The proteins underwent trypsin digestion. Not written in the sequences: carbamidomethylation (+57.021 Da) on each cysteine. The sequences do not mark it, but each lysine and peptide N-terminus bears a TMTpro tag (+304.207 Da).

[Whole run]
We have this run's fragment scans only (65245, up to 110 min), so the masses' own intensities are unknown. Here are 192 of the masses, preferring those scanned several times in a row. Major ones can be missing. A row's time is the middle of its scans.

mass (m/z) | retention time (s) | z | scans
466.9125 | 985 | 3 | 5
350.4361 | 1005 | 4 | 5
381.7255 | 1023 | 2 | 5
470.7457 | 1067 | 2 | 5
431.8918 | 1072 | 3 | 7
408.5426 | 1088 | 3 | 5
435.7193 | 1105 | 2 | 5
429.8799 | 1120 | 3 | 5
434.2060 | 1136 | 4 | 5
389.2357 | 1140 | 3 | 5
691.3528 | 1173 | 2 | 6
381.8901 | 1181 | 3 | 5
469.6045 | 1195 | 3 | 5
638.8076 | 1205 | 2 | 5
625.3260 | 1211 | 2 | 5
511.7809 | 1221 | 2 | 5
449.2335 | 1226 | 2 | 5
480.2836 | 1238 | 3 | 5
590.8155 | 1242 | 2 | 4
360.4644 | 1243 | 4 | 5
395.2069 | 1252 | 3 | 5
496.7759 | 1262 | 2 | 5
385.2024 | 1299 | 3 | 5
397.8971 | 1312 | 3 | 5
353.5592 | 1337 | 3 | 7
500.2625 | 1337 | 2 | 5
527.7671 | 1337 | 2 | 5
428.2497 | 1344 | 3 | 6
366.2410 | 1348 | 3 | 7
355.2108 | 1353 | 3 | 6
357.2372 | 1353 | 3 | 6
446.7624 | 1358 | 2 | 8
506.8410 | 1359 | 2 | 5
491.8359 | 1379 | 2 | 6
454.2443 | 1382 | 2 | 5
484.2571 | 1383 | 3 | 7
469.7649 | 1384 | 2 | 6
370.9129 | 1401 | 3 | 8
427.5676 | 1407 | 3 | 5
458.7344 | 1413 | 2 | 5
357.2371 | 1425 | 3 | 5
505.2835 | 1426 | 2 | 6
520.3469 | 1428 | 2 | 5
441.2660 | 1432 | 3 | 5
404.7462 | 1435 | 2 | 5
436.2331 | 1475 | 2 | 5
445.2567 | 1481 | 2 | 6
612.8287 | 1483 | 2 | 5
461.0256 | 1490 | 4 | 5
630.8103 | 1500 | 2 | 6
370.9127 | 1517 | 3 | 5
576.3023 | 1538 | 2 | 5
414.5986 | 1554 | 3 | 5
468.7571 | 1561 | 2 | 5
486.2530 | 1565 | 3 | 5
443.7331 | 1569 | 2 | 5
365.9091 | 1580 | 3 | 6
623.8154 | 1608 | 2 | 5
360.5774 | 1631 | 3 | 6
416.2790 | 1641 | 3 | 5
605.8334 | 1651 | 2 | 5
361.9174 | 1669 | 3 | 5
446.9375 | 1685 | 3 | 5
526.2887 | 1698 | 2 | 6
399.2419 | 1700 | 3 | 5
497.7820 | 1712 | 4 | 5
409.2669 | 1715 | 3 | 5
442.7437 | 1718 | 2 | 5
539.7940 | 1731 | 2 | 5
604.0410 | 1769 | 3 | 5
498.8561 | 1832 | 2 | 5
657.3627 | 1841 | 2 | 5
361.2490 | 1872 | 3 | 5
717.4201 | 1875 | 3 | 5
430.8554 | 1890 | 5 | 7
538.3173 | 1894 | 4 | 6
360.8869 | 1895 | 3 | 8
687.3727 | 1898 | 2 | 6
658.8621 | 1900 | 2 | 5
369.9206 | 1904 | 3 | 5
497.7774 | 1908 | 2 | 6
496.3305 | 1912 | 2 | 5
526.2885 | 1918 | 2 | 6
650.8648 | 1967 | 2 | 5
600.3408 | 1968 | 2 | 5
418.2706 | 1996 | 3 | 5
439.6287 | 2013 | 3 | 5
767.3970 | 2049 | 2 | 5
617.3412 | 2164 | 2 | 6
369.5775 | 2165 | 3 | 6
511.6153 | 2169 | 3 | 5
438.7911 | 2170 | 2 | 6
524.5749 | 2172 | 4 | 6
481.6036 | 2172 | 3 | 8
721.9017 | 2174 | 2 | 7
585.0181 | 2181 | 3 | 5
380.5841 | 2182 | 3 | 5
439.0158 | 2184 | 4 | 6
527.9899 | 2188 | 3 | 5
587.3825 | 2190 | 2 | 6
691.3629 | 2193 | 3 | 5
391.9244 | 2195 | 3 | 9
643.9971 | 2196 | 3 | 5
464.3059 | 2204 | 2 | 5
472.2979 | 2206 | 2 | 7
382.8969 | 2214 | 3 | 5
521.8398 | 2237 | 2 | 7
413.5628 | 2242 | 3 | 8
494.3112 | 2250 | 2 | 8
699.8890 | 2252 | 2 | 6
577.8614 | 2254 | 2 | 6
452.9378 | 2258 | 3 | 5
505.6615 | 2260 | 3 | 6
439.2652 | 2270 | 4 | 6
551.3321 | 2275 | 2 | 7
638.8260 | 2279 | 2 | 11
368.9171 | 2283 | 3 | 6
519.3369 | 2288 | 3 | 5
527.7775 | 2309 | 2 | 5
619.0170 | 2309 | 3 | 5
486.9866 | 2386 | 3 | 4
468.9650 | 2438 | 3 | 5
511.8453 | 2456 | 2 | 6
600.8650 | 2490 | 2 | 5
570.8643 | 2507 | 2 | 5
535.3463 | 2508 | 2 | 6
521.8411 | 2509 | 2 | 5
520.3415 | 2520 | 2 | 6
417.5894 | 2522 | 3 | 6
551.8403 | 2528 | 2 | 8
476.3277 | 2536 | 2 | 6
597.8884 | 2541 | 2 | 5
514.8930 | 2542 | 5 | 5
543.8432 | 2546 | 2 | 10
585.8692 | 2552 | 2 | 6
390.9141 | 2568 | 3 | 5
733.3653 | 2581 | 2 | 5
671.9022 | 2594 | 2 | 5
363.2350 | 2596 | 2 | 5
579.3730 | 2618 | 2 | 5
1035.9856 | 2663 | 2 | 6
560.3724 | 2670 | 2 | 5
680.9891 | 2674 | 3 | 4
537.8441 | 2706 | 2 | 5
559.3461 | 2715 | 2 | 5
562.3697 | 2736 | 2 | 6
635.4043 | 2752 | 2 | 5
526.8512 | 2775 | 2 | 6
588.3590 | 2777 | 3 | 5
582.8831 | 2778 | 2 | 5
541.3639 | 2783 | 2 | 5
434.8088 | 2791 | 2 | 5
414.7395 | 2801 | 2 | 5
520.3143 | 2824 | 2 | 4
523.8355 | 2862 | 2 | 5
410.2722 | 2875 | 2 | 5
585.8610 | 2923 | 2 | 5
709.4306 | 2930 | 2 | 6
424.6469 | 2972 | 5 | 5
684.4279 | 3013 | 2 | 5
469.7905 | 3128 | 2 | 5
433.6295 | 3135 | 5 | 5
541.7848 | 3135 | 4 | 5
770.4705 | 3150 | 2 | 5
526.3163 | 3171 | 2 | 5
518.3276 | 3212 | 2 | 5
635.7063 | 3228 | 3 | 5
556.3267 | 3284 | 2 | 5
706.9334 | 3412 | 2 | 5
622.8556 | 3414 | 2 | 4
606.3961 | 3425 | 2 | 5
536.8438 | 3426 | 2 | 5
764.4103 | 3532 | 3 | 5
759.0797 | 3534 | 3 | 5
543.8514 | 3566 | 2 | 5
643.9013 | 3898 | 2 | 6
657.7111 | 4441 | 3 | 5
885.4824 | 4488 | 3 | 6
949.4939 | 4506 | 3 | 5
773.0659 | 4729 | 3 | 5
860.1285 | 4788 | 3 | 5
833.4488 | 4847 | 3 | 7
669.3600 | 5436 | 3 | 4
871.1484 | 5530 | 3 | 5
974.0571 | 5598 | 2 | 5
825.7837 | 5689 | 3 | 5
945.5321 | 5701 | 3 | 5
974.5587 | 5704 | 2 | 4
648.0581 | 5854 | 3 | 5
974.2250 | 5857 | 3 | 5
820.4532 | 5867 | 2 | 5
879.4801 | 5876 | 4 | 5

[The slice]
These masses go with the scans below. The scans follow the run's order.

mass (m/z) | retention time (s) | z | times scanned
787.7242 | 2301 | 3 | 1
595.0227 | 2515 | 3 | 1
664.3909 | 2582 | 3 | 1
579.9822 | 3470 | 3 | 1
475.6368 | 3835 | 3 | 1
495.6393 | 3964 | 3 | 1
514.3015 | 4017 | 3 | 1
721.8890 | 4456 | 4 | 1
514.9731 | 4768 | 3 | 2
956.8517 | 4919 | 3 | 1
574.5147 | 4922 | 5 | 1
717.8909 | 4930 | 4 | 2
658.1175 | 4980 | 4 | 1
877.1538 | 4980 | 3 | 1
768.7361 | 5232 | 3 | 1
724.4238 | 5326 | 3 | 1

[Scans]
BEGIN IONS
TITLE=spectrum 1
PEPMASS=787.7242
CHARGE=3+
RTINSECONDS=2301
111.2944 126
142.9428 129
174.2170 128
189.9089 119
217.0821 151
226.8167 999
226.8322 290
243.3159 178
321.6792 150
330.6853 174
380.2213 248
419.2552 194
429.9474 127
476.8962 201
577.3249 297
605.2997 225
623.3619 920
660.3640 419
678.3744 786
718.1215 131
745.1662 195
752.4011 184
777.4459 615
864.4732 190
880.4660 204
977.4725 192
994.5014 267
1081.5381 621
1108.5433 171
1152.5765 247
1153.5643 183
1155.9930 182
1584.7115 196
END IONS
Peaks accounted for: 623.3619 y5; 752.4011 y6; 880.4660 y7; 994.5014 y8; 1081.5381 y9; 1152.5765 y10; 1584.7115 y14; 419.2552 b1; 577.3249 b3; 678.3744 b4; 777.4459 b5; 864.4732 b6; 1108.5433 b8; 977.4725 y8-NH3; 660.3640 b4-H2O; 217.0821 internal SE
Best hit: NASTVSEDTASNQEPTLHR
Certainty: almost certain, 99%

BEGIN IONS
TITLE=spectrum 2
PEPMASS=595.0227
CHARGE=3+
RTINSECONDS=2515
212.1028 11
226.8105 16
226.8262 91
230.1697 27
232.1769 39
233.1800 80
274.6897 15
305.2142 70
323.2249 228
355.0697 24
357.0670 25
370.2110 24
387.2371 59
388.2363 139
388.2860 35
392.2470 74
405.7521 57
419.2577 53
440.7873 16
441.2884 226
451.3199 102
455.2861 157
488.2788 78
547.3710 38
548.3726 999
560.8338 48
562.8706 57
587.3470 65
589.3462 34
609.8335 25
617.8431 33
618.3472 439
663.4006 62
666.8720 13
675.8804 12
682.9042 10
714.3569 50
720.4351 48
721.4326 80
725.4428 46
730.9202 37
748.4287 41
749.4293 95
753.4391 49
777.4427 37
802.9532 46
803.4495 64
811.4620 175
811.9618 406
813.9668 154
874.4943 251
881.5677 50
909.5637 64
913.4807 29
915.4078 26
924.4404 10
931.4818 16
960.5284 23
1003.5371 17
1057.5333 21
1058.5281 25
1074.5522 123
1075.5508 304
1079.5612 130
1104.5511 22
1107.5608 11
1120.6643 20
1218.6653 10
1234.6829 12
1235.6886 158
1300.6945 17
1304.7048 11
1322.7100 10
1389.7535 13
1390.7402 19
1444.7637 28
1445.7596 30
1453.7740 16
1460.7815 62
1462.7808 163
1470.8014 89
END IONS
Peaks accounted for: 451.3199 y1; 548.3726 y2; 274.6897 y2²⁺; 663.4006 y3; 1120.6643 b4; 560.8338 b4²⁺; 1235.6886 b5; 618.3472 b5²⁺; 666.8720 b6²⁺; 1218.6653 b5-NH3; 609.8335 b5-NH3²⁺; 589.3462 p-NH3³⁺; 305.2142 intact tag
Best hit: YYGKDPK
Certainty: more likely than not, 80%
Close rivals: none of these [less likely, 20%]

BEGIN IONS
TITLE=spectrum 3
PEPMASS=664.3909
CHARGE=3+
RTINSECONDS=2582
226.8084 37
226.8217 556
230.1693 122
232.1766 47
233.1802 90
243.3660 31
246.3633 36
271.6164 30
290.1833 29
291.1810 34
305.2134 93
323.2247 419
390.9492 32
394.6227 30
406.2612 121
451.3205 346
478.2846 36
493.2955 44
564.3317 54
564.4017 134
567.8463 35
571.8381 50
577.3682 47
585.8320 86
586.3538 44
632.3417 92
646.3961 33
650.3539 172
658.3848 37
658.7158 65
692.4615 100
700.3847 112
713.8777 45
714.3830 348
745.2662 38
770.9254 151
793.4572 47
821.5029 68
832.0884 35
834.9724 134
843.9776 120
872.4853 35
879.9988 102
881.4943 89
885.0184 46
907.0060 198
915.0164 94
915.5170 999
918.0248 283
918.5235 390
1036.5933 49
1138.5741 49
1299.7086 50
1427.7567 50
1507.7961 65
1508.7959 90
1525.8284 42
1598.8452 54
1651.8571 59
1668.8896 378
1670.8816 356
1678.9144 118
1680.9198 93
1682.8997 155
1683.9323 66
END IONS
Peaks accounted for: -
Best hit: no reliable match

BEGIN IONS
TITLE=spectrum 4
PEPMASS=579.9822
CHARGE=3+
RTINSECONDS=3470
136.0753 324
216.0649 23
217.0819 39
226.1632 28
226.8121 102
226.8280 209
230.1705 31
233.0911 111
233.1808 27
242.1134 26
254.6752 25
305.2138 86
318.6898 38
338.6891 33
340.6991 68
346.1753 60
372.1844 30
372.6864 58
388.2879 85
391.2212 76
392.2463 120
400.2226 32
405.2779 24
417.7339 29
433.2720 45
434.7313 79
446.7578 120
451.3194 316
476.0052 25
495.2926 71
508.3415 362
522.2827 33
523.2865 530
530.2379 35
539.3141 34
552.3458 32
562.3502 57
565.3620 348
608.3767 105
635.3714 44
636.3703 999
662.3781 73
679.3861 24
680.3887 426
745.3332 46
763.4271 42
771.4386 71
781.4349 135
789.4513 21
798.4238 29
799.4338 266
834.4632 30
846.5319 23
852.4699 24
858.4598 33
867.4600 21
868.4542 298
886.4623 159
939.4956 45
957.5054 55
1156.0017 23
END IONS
Peaks accounted for: 451.3194 y1; 226.1632 y1²⁺; 508.3415 y2; 254.6752 y2²⁺; 565.3620 y3; 680.3887 y4; 340.6991 y4²⁺; 781.4349 y5; 391.2212 y5²⁺; 852.4699 y6; 939.4956 y7; 392.2463 b1; 523.2865 b2; 636.3703 b3; 799.4338 b4; 886.4623 b5; 957.5054 b6; 662.3781 y4-H2O; 763.4271 y5-H2O; 834.4632 y6-H2O; 417.7339 y6-H2O²⁺; 868.4542 b5-H2O; 495.2926 a2; 608.3767 a3; 771.4386 a4; 217.0819 internal TN(deam); 136.0753 imm. Y; 305.2138 intact tag
Best hit: SMLYSATN(deam)GGK
Certainty: almost certain, 99%

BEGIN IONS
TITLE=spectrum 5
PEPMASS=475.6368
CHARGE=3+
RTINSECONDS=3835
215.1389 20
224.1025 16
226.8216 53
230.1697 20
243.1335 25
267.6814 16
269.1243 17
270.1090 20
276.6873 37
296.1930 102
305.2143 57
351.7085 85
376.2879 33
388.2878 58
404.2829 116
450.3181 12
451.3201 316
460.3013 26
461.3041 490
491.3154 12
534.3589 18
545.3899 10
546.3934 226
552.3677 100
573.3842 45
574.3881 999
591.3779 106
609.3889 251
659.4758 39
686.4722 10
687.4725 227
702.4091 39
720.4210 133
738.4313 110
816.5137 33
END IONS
Peaks accounted for: 451.3201 y1; 552.3677 y2; 276.6873 y2²⁺; 609.3889 y3; 738.4313 y4; 404.2829 b1; 461.3041 b2; 574.3881 b3; 687.4725 b4; 816.5137 b5; 534.3589 y2-H2O; 267.6814 y2-H2O²⁺; 591.3779 y3-H2O; 296.1930 y3-H2O²⁺; 720.4210 y4-H2O; 376.2879 a1; 546.3934 a3; 659.4758 a4; 215.1389 internal IE-CO; 243.1335 internal IE; 305.2143 intact tag
Best hit: VGLIEGTK
Certainty: almost certain, 99%

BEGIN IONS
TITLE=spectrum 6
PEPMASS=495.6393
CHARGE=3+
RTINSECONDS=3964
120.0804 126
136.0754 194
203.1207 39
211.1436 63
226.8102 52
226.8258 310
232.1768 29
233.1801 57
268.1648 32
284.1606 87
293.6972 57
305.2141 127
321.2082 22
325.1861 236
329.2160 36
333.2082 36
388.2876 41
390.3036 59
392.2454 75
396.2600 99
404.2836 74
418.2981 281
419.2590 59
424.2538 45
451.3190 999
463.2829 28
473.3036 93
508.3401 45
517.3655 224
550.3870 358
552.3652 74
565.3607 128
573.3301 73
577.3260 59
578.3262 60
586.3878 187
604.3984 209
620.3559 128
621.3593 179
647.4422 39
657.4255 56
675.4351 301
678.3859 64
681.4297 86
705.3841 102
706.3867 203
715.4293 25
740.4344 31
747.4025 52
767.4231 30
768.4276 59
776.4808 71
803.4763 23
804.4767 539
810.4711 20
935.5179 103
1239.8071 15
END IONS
Peaks accounted for: 451.3190 y1; 550.3870 y2; 681.4297 y3; 810.4711 y4; 418.2981 b1; 517.3655 b2; 604.3984 b3; 675.4351 b4; 804.4767 b5; 935.5179 b6; 586.3878 b3-H2O; 657.4255 b4-H2O; 390.3036 a1; 647.4422 a4; 776.4808 a5; 305.2141 intact tag
Best hit: IVSAEMVK
Certainty: almost certain, 99%

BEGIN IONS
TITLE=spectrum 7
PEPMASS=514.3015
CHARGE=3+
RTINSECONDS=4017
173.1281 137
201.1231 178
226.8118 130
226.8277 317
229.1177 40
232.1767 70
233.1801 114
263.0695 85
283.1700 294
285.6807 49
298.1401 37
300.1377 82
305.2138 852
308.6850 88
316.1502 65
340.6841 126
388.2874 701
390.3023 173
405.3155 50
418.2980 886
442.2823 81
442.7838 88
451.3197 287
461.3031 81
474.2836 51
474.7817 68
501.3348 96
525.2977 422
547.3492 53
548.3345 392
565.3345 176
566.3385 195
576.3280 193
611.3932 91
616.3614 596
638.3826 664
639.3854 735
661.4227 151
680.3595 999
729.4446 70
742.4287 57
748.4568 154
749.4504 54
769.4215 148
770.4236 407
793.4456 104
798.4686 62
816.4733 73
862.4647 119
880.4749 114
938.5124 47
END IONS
Peaks accounted for: 451.3197 y1; 548.3345 y2; 661.4227 y3; 748.4568 y4; 418.2980 b1; 565.3345 b2; 680.3595 b3; 793.4456 b4; 880.4749 b5; 501.3348 b2-CH4SO; 616.3614 b3-CH4SO; 729.4446 b4-CH4SO; 816.4733 b5-CH4SO; 862.4647 b5-H2O; 390.3023 a1; 298.1401 internal SIN(-nh3); 316.1502 internal DLS; 305.2138 intact tag
Best hit: LM(ox)DLSIN(-nh3)K
Certainty: more likely than not, 75%
Close rivals: none of these [less likely, 25%]

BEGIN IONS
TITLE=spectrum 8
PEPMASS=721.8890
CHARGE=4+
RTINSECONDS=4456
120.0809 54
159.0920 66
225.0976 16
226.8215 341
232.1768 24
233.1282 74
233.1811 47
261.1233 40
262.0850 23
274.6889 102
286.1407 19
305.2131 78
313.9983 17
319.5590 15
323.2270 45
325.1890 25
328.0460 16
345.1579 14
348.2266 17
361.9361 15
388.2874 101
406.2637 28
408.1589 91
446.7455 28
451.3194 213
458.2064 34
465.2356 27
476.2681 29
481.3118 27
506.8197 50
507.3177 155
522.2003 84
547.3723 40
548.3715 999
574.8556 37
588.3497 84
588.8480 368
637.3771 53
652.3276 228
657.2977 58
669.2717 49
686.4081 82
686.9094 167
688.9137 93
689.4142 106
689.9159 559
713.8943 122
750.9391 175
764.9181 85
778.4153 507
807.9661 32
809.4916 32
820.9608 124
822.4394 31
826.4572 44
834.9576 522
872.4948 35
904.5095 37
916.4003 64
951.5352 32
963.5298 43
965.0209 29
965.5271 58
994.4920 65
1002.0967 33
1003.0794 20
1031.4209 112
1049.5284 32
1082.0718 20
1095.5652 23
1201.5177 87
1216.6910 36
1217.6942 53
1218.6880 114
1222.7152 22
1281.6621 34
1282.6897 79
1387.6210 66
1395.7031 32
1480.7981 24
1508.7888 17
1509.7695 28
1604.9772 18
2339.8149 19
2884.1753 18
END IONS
Peaks accounted for: 451.3194 y1; 548.3715 y2; 274.6889 y2²⁺; 348.2266 y3²⁺; 809.4916 y4; 406.2637 b1; 652.3276 b3; 822.4394 b5; 994.4920 b7; 713.8943 b8²⁺; 778.4153 b9²⁺; 834.9576 b10²⁺; 965.0209 b12²⁺; 1095.5652 b14²⁺; 826.4572 b10-NH3²⁺; 286.1407 internal DIG; 408.1589 internal PYM(ox); 522.2003 internal PYM(ox)N; 669.2717 internal PYM(ox)NF; 120.0809 imm. F; 305.2131 intact tag; 965.5271 b12²⁺ iso1
Best hit: TMDIGGDKELPYM(ox)NFPK
Certainty: almost certain, 99%

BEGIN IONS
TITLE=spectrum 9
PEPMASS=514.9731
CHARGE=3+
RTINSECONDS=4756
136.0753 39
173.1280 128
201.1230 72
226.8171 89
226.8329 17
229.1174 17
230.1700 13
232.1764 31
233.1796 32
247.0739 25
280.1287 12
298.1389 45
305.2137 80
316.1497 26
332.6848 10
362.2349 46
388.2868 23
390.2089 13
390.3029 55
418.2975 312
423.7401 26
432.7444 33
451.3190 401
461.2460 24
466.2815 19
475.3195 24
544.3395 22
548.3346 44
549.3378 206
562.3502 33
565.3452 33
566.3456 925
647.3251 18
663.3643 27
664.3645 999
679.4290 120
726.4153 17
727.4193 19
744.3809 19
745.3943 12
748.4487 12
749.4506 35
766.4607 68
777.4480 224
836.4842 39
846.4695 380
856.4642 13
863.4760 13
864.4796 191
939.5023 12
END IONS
Peaks accounted for: 451.3190 y1; 566.3456 y2; 679.4290 y3; 766.4607 y4; 418.2975 b1; 549.3378 b2; 664.3645 b3; 777.4480 b4; 864.4796 b5; 548.3346 y2-H2O; 748.4487 y4-H2O; 846.4695 b5-H2O; 390.3029 a1; 749.4506 a4; 836.4842 a5; 173.1280 internal LS-CO; 201.1230 internal LS; 229.1174 internal DL; 247.0739 internal MD; 298.1389 internal DLS-H2O; 316.1497 internal DLS; 305.2137 intact tag
Best hit: LMDLSIN(deam)K
Certainty: almost certain, 99%

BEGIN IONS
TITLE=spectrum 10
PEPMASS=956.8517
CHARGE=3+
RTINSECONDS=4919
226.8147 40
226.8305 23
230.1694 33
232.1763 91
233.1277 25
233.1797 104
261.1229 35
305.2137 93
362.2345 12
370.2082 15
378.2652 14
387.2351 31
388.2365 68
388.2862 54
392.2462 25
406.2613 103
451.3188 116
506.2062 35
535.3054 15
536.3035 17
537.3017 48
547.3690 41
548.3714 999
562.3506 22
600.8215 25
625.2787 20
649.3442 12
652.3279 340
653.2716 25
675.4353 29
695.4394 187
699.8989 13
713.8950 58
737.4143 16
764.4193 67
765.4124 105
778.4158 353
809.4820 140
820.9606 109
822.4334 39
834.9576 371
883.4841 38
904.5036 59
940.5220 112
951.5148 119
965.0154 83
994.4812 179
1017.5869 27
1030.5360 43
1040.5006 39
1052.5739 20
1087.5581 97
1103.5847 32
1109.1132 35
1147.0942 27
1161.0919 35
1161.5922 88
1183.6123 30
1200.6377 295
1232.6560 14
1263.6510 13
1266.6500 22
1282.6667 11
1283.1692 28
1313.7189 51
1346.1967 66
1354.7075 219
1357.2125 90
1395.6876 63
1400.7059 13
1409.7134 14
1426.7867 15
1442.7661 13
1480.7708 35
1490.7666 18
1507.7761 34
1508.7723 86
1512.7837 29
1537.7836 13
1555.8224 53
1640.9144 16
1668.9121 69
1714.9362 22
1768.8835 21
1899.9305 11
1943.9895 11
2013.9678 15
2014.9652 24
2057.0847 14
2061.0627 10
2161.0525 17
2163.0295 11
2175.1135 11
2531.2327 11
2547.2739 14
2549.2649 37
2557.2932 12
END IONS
Relative to scan 8, this peptide measures about 15.99 Da lighter. Shared peaks include scan 8's b7, b8²⁺, b9²⁺, b10²⁺, b12²⁺, y1, y2 and y4. Shifted by that mass, divided by the ion's charge: scan 8's b14²⁺ to 1087.5581.
Peaks accounted for: 451.3188 y1; 548.3714 y2; 695.4394 y3; 809.4820 y4; 940.5220 y5; 1103.5847 y6; 1200.6377 y7; 600.8215 y7²⁺; 1313.7189 y8; 1442.7661 y9; 1052.5739 y13²⁺; 1109.1132 y14²⁺; 406.2613 b1; 537.3017 b2; 652.3279 b3; 765.4124 b4; 822.4334 b5; 994.4812 b7; 1426.7867 b8; 713.8950 b8²⁺; 1555.8224 b9; 778.4158 b9²⁺; 1668.9121 b10; 834.9576 b10²⁺; 883.4841 b11²⁺; 965.0154 b12²⁺; 1030.5360 b13²⁺; 1087.5581 b14²⁺; 1161.0919 b15²⁺; 1183.6123 y7-NH3; 378.2652 a1; 737.4143 a4; 1640.9144 a10; 233.1277 internal PY-CO; 261.1229 internal PY; 506.2062 internal PYMN; 562.3506 internal KE; 653.2716 internal PYMNF; 675.4353 internal KEL; 305.2137 intact tag; 1161.5922 b15²⁺ iso1
Best hit: TMDIGGDKELPYMNFPK
Certainty: almost certain, 99%

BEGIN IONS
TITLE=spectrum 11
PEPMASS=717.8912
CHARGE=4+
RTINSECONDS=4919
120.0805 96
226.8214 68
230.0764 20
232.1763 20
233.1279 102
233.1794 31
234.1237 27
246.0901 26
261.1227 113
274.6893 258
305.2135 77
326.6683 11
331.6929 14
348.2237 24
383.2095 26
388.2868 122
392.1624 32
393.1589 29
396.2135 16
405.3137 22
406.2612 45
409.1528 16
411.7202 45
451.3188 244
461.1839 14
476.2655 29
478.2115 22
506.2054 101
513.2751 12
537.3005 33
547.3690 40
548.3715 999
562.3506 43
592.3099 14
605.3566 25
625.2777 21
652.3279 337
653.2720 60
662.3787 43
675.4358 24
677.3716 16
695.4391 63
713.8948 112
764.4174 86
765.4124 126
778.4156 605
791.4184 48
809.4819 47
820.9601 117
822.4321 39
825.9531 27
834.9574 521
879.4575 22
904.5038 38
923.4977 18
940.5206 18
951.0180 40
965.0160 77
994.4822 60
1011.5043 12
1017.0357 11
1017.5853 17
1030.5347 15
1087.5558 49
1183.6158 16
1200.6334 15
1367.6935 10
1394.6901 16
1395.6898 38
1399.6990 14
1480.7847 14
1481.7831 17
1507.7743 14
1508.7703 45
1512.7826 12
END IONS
The same neutral mass as scan 10, in a different charge state and at about the same time. Shared peaks include scan 10's b13²⁺, b14²⁺, y1, y2, y3, y4, y5 and y7.
Peaks accounted for: 451.3188 y1; 548.3715 y2; 274.6893 y2²⁺; 695.4391 y3; 348.2237 y3²⁺; 809.4819 y4; 940.5206 y5; 1200.6334 y7; 406.2612 b1; 537.3005 b2; 652.3279 b3; 765.4124 b4; 822.4321 b5; 879.4575 b6; 994.4822 b7; 713.8948 b8²⁺; 778.4156 b9²⁺; 834.9574 b10²⁺; 965.0160 b12²⁺; 1030.5347 b13²⁺; 1087.5558 b14²⁺; 923.4977 y5-NH3; 1183.6158 y7-NH3; 592.3099 y7-NH3²⁺; 825.9531 b10-H2O²⁺; 230.0764 internal GGD; 233.1279 internal PY-CO; 246.0901 internal MN; 261.1227 internal PY; 392.1624 internal PYM; 393.1589 internal MNF; 409.1528 internal YMN; 506.2054 internal PYMN; 562.3506 internal KE; 605.3566 internal GDK; 653.2720 internal PYMNF; 662.3787 internal GGDK; 675.4358 internal KEL; 120.0805 imm. F; 305.2135 intact tag
Best hit: TMDIGGDKELPYMNFPK
Certainty: almost certain, 99%

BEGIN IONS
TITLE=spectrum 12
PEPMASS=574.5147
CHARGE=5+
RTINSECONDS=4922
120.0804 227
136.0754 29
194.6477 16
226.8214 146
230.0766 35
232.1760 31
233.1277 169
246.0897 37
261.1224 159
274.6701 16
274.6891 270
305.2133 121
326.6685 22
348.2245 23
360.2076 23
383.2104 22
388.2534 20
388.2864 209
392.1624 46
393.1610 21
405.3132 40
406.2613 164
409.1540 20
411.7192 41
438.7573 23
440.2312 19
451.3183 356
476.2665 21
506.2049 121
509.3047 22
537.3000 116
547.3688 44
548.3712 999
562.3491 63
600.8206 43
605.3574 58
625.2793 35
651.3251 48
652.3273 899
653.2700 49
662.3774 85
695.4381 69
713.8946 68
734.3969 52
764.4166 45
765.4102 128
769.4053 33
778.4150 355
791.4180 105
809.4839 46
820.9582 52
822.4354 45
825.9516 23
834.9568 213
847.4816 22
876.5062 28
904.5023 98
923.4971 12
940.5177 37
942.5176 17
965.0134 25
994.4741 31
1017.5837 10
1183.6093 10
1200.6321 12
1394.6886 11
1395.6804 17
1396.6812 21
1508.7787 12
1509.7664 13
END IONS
The same neutral mass as scan 11, in a different charge state and at about the same time. The peaks in common include that scan's y1, y2, y2²⁺, y3, y3²⁺, y4, y5 and y7.
Peaks accounted for: 451.3183 y1; 548.3712 y2; 274.6891 y2²⁺; 695.4381 y3; 348.2245 y3²⁺; 809.4839 y4; 940.5177 y5; 1200.6321 y7; 600.8206 y7²⁺; 406.2613 b1; 537.3000 b2; 652.3273 b3; 765.4102 b4; 822.4354 b5; 994.4741 b7; 713.8946 b8²⁺; 778.4150 b9²⁺; 834.9568 b10²⁺; 965.0134 b12²⁺; 923.4971 y5-NH3; 1183.6093 y7-NH3; 769.4053 b9-H2O²⁺; 825.9516 b10-H2O²⁺; 509.3047 a2; 230.0766 internal GGD; 233.1277 internal PY-CO; 246.0897 internal MN; 261.1224 internal PY; 392.1624 internal PYM; 393.1610 internal MNF; 409.1540 internal YMN; 506.2049 internal PYMN; 562.3491 internal KE; 605.3574 internal GDK; 653.2700 internal PYMNF; 662.3774 internal GGDK; 734.3969 internal GDKE; 120.0804 imm. F; 136.0754 imm. Y; 305.2133 intact tag
Best hit: TMDIGGDKELPYMNFPK
Certainty: almost certain, 99%

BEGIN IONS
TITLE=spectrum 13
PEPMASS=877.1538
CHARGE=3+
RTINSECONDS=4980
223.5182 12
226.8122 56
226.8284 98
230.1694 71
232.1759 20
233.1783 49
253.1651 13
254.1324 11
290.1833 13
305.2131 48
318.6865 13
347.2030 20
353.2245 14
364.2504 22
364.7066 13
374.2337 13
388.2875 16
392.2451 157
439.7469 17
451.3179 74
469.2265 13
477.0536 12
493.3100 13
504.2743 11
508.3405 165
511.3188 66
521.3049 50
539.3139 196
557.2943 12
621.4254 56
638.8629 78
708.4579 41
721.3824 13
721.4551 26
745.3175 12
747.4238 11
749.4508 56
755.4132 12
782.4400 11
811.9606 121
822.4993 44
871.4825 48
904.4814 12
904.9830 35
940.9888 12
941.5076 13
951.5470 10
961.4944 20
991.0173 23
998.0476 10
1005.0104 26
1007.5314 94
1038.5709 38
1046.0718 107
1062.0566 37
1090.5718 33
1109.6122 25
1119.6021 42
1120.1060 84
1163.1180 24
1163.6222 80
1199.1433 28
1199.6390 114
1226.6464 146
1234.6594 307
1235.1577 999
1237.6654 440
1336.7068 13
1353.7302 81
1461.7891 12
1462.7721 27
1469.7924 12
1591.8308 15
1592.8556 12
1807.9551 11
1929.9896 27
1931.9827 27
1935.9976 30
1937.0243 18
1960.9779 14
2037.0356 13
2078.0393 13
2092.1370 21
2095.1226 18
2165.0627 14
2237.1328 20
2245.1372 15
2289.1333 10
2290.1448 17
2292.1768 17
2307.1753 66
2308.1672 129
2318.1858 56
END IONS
Peaks accounted for: 451.3179 y1; 508.3405 y2; 621.4254 y3; 708.4579 y4; 822.4993 y5; 951.5470 y6; 1038.5709 y7; 1109.6122 y8; 1353.7302 y10; 755.4132 y11²⁺; 811.9606 y12²⁺; 1046.0718 y16²⁺; 1119.6021 y17²⁺; 392.2451 b1; 539.3139 b2; 749.4508 b4; 1007.5314 b6; 638.8629 b8²⁺; 1807.9551 b13; 904.4814 b13²⁺; 961.4944 b14²⁺; 1005.0104 b15²⁺; 1336.7068 y10-NH3; 521.3049 b2-H2O; 364.2504 a1; 511.3188 a2; 721.4551 a4; 871.4825 p-NH3³⁺; 469.2265 internal PIEE; 305.2131 intact tag; 1120.1060 y17²⁺ iso1
Best hit: SFPIEELRPFASENSLGK
Certainty: almost certain, 99%

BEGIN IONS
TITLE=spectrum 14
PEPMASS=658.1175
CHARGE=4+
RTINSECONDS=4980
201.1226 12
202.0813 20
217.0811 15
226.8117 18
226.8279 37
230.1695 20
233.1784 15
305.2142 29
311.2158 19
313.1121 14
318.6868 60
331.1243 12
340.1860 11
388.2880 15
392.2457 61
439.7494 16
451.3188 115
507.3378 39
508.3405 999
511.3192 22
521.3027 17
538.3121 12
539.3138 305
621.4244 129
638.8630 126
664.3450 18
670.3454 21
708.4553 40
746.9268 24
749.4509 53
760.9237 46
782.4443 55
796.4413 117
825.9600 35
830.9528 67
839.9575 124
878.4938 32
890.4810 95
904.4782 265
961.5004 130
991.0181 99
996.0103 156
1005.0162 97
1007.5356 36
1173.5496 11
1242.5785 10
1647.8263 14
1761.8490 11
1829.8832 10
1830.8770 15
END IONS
The same neutral mass as scan 13, at another charge and at about the same time. Recurring here: that scan's b8²⁺, b13²⁺, b14²⁺, b15²⁺, y1, y2, y3 and y4.
Peaks accounted for: 451.3188 y1; 508.3405 y2; 621.4244 y3; 311.2158 y3²⁺; 708.4553 y4; 392.2457 b1; 539.3138 b2; 749.4509 b4; 878.4938 b5; 1007.5356 b6; 638.8630 b8²⁺; 760.9237 b10²⁺; 796.4413 b11²⁺; 839.9575 b12²⁺; 904.4782 b13²⁺; 961.5004 b14²⁺; 1005.0162 b15²⁺; 521.3027 b2-H2O; 830.9528 b12-H2O²⁺; 996.0103 b15-H2O²⁺; 511.3192 a2; 201.1226 internal SL; 202.0813 internal NS; 217.0811 internal SE; 313.1121 internal SEN-H2O; 331.1243 internal SEN; 340.1860 internal PIE; 305.2142 intact tag
Best hit: SFPIEELRPFASENSLGK
Certainty: almost certain, 99%

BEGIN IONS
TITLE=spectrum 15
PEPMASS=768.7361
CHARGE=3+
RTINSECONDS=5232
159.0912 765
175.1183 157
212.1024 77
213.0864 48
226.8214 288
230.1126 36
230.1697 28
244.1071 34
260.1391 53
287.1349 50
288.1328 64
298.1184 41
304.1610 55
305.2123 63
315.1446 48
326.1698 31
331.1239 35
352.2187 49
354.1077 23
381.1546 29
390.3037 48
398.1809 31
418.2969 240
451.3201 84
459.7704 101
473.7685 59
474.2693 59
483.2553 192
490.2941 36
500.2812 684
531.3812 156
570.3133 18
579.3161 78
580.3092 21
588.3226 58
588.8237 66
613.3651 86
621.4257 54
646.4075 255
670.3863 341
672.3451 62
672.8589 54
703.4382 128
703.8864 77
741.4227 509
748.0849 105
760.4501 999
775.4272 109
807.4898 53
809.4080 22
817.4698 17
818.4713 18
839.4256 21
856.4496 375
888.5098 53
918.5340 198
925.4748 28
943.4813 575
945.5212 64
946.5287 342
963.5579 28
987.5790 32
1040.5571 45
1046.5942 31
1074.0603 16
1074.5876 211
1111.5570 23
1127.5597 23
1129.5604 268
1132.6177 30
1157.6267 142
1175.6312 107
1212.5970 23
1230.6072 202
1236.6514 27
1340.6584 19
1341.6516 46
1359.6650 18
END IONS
Peaks accounted for: 175.1183 y1; 304.1610 y2; 500.2812 y4; 613.3651 y5; 670.3863 y6; 741.4227 y7; 856.4496 y8; 943.4813 y9; 1129.5604 y10; 1230.6072 y11; 418.2969 b1; 531.3812 b2; 646.4075 b3; 760.4501 b5; 946.5287 b6; 1074.5876 b7; 1175.6312 b8; 287.1349 y2-NH3; 483.2553 y4-NH3; 839.4256 y8-NH3; 925.4748 y9-H2O; 1111.5570 y10-H2O; 1212.5970 y11-H2O; 1340.6584 y12-H2O; 1157.6267 b8-H2O; 390.3037 a1; 918.5340 a6; 1046.5942 a7; 212.1024 internal QT-H2O; 230.1126 internal QT; 244.1071 internal GW; 260.1391 internal TW-CO; 288.1328 internal TW; 315.1446 internal WQ; 326.1698 internal PVE; 331.1239 internal SDAG; 159.0912 imm. W; 305.2123 intact tag
Best hit: LLDGGWQTWSDAGLPVER
Certainty: almost certain, 99%

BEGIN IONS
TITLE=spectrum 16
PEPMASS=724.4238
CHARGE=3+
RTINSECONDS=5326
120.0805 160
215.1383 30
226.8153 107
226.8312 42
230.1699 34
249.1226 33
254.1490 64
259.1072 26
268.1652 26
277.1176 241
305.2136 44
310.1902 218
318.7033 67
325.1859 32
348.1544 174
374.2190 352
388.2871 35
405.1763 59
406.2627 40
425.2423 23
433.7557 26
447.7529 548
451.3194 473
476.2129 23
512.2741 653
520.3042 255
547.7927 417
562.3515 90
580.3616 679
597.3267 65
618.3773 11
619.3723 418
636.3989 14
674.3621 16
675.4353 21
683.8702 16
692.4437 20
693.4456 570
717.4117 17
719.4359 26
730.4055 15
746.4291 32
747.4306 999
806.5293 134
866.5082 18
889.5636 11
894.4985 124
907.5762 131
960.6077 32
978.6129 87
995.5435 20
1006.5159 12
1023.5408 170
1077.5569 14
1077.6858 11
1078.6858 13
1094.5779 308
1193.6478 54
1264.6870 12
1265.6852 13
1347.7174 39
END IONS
Peaks accounted for: 451.3194 y1; 580.3616 y2; 693.4456 y3; 806.5293 y4; 907.5762 y5; 978.6129 y6; 1077.6858 y7; 406.2627 b1; 520.3042 b2; 619.3723 b3; 747.4306 b4; 894.4985 b5; 1023.5408 b6; 1094.5779 b7; 1193.6478 b8; 1264.6870 b9; 562.3515 y2-H2O; 675.4353 y3-H2O; 889.5636 y5-H2O; 960.6077 y6-H2O; 730.4055 b4-NH3; 1006.5159 b6-NH3; 1077.5569 b7-NH3; 1347.7174 b10-H2O; 719.4359 a4; 866.5082 a5; 995.5435 a6; 215.1383 internal TL; 249.1226 internal FE-CO; 259.1072 internal FE-H2O; 277.1176 internal FE; 348.1544 internal FEA; 405.1763 internal QFE; 476.2129 internal QFEA; 120.0805 imm. F; 305.2136 intact tag; 1078.6858 y7 iso1; 1265.6852 b9 iso1
Best hit: TNVQFEAVATLLEK
Certainty: almost certain, 99%

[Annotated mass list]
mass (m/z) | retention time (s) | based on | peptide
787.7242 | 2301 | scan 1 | NASTVSEDTASNQEPTLHR
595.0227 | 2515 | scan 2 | YYGKDPK (uncertain)
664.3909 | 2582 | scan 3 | no label
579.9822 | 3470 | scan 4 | SMLYSATN(deam)GGK
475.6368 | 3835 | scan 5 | VGLIEGTK
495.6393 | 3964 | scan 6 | IVSAEMVK
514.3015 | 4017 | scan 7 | LM(ox)DLSIN(-nh3)K (uncertain)
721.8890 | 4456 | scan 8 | TMDIGGDKELPYM(ox)NFPK
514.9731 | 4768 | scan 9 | LMDLSIN(deam)K
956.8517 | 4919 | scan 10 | TMDIGGDKELPYMNFPK
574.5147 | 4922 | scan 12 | TMDIGGDKELPYMNFPK
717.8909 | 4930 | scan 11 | TMDIGGDKELPYMNFPK
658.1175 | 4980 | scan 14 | SFPIEELRPFASENSLGK
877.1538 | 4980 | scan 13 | SFPIEELRPFASENSLGK
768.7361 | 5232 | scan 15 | LLDGGWQTWSDAGLPVER
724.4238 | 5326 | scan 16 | TNVQFEAVATLLEK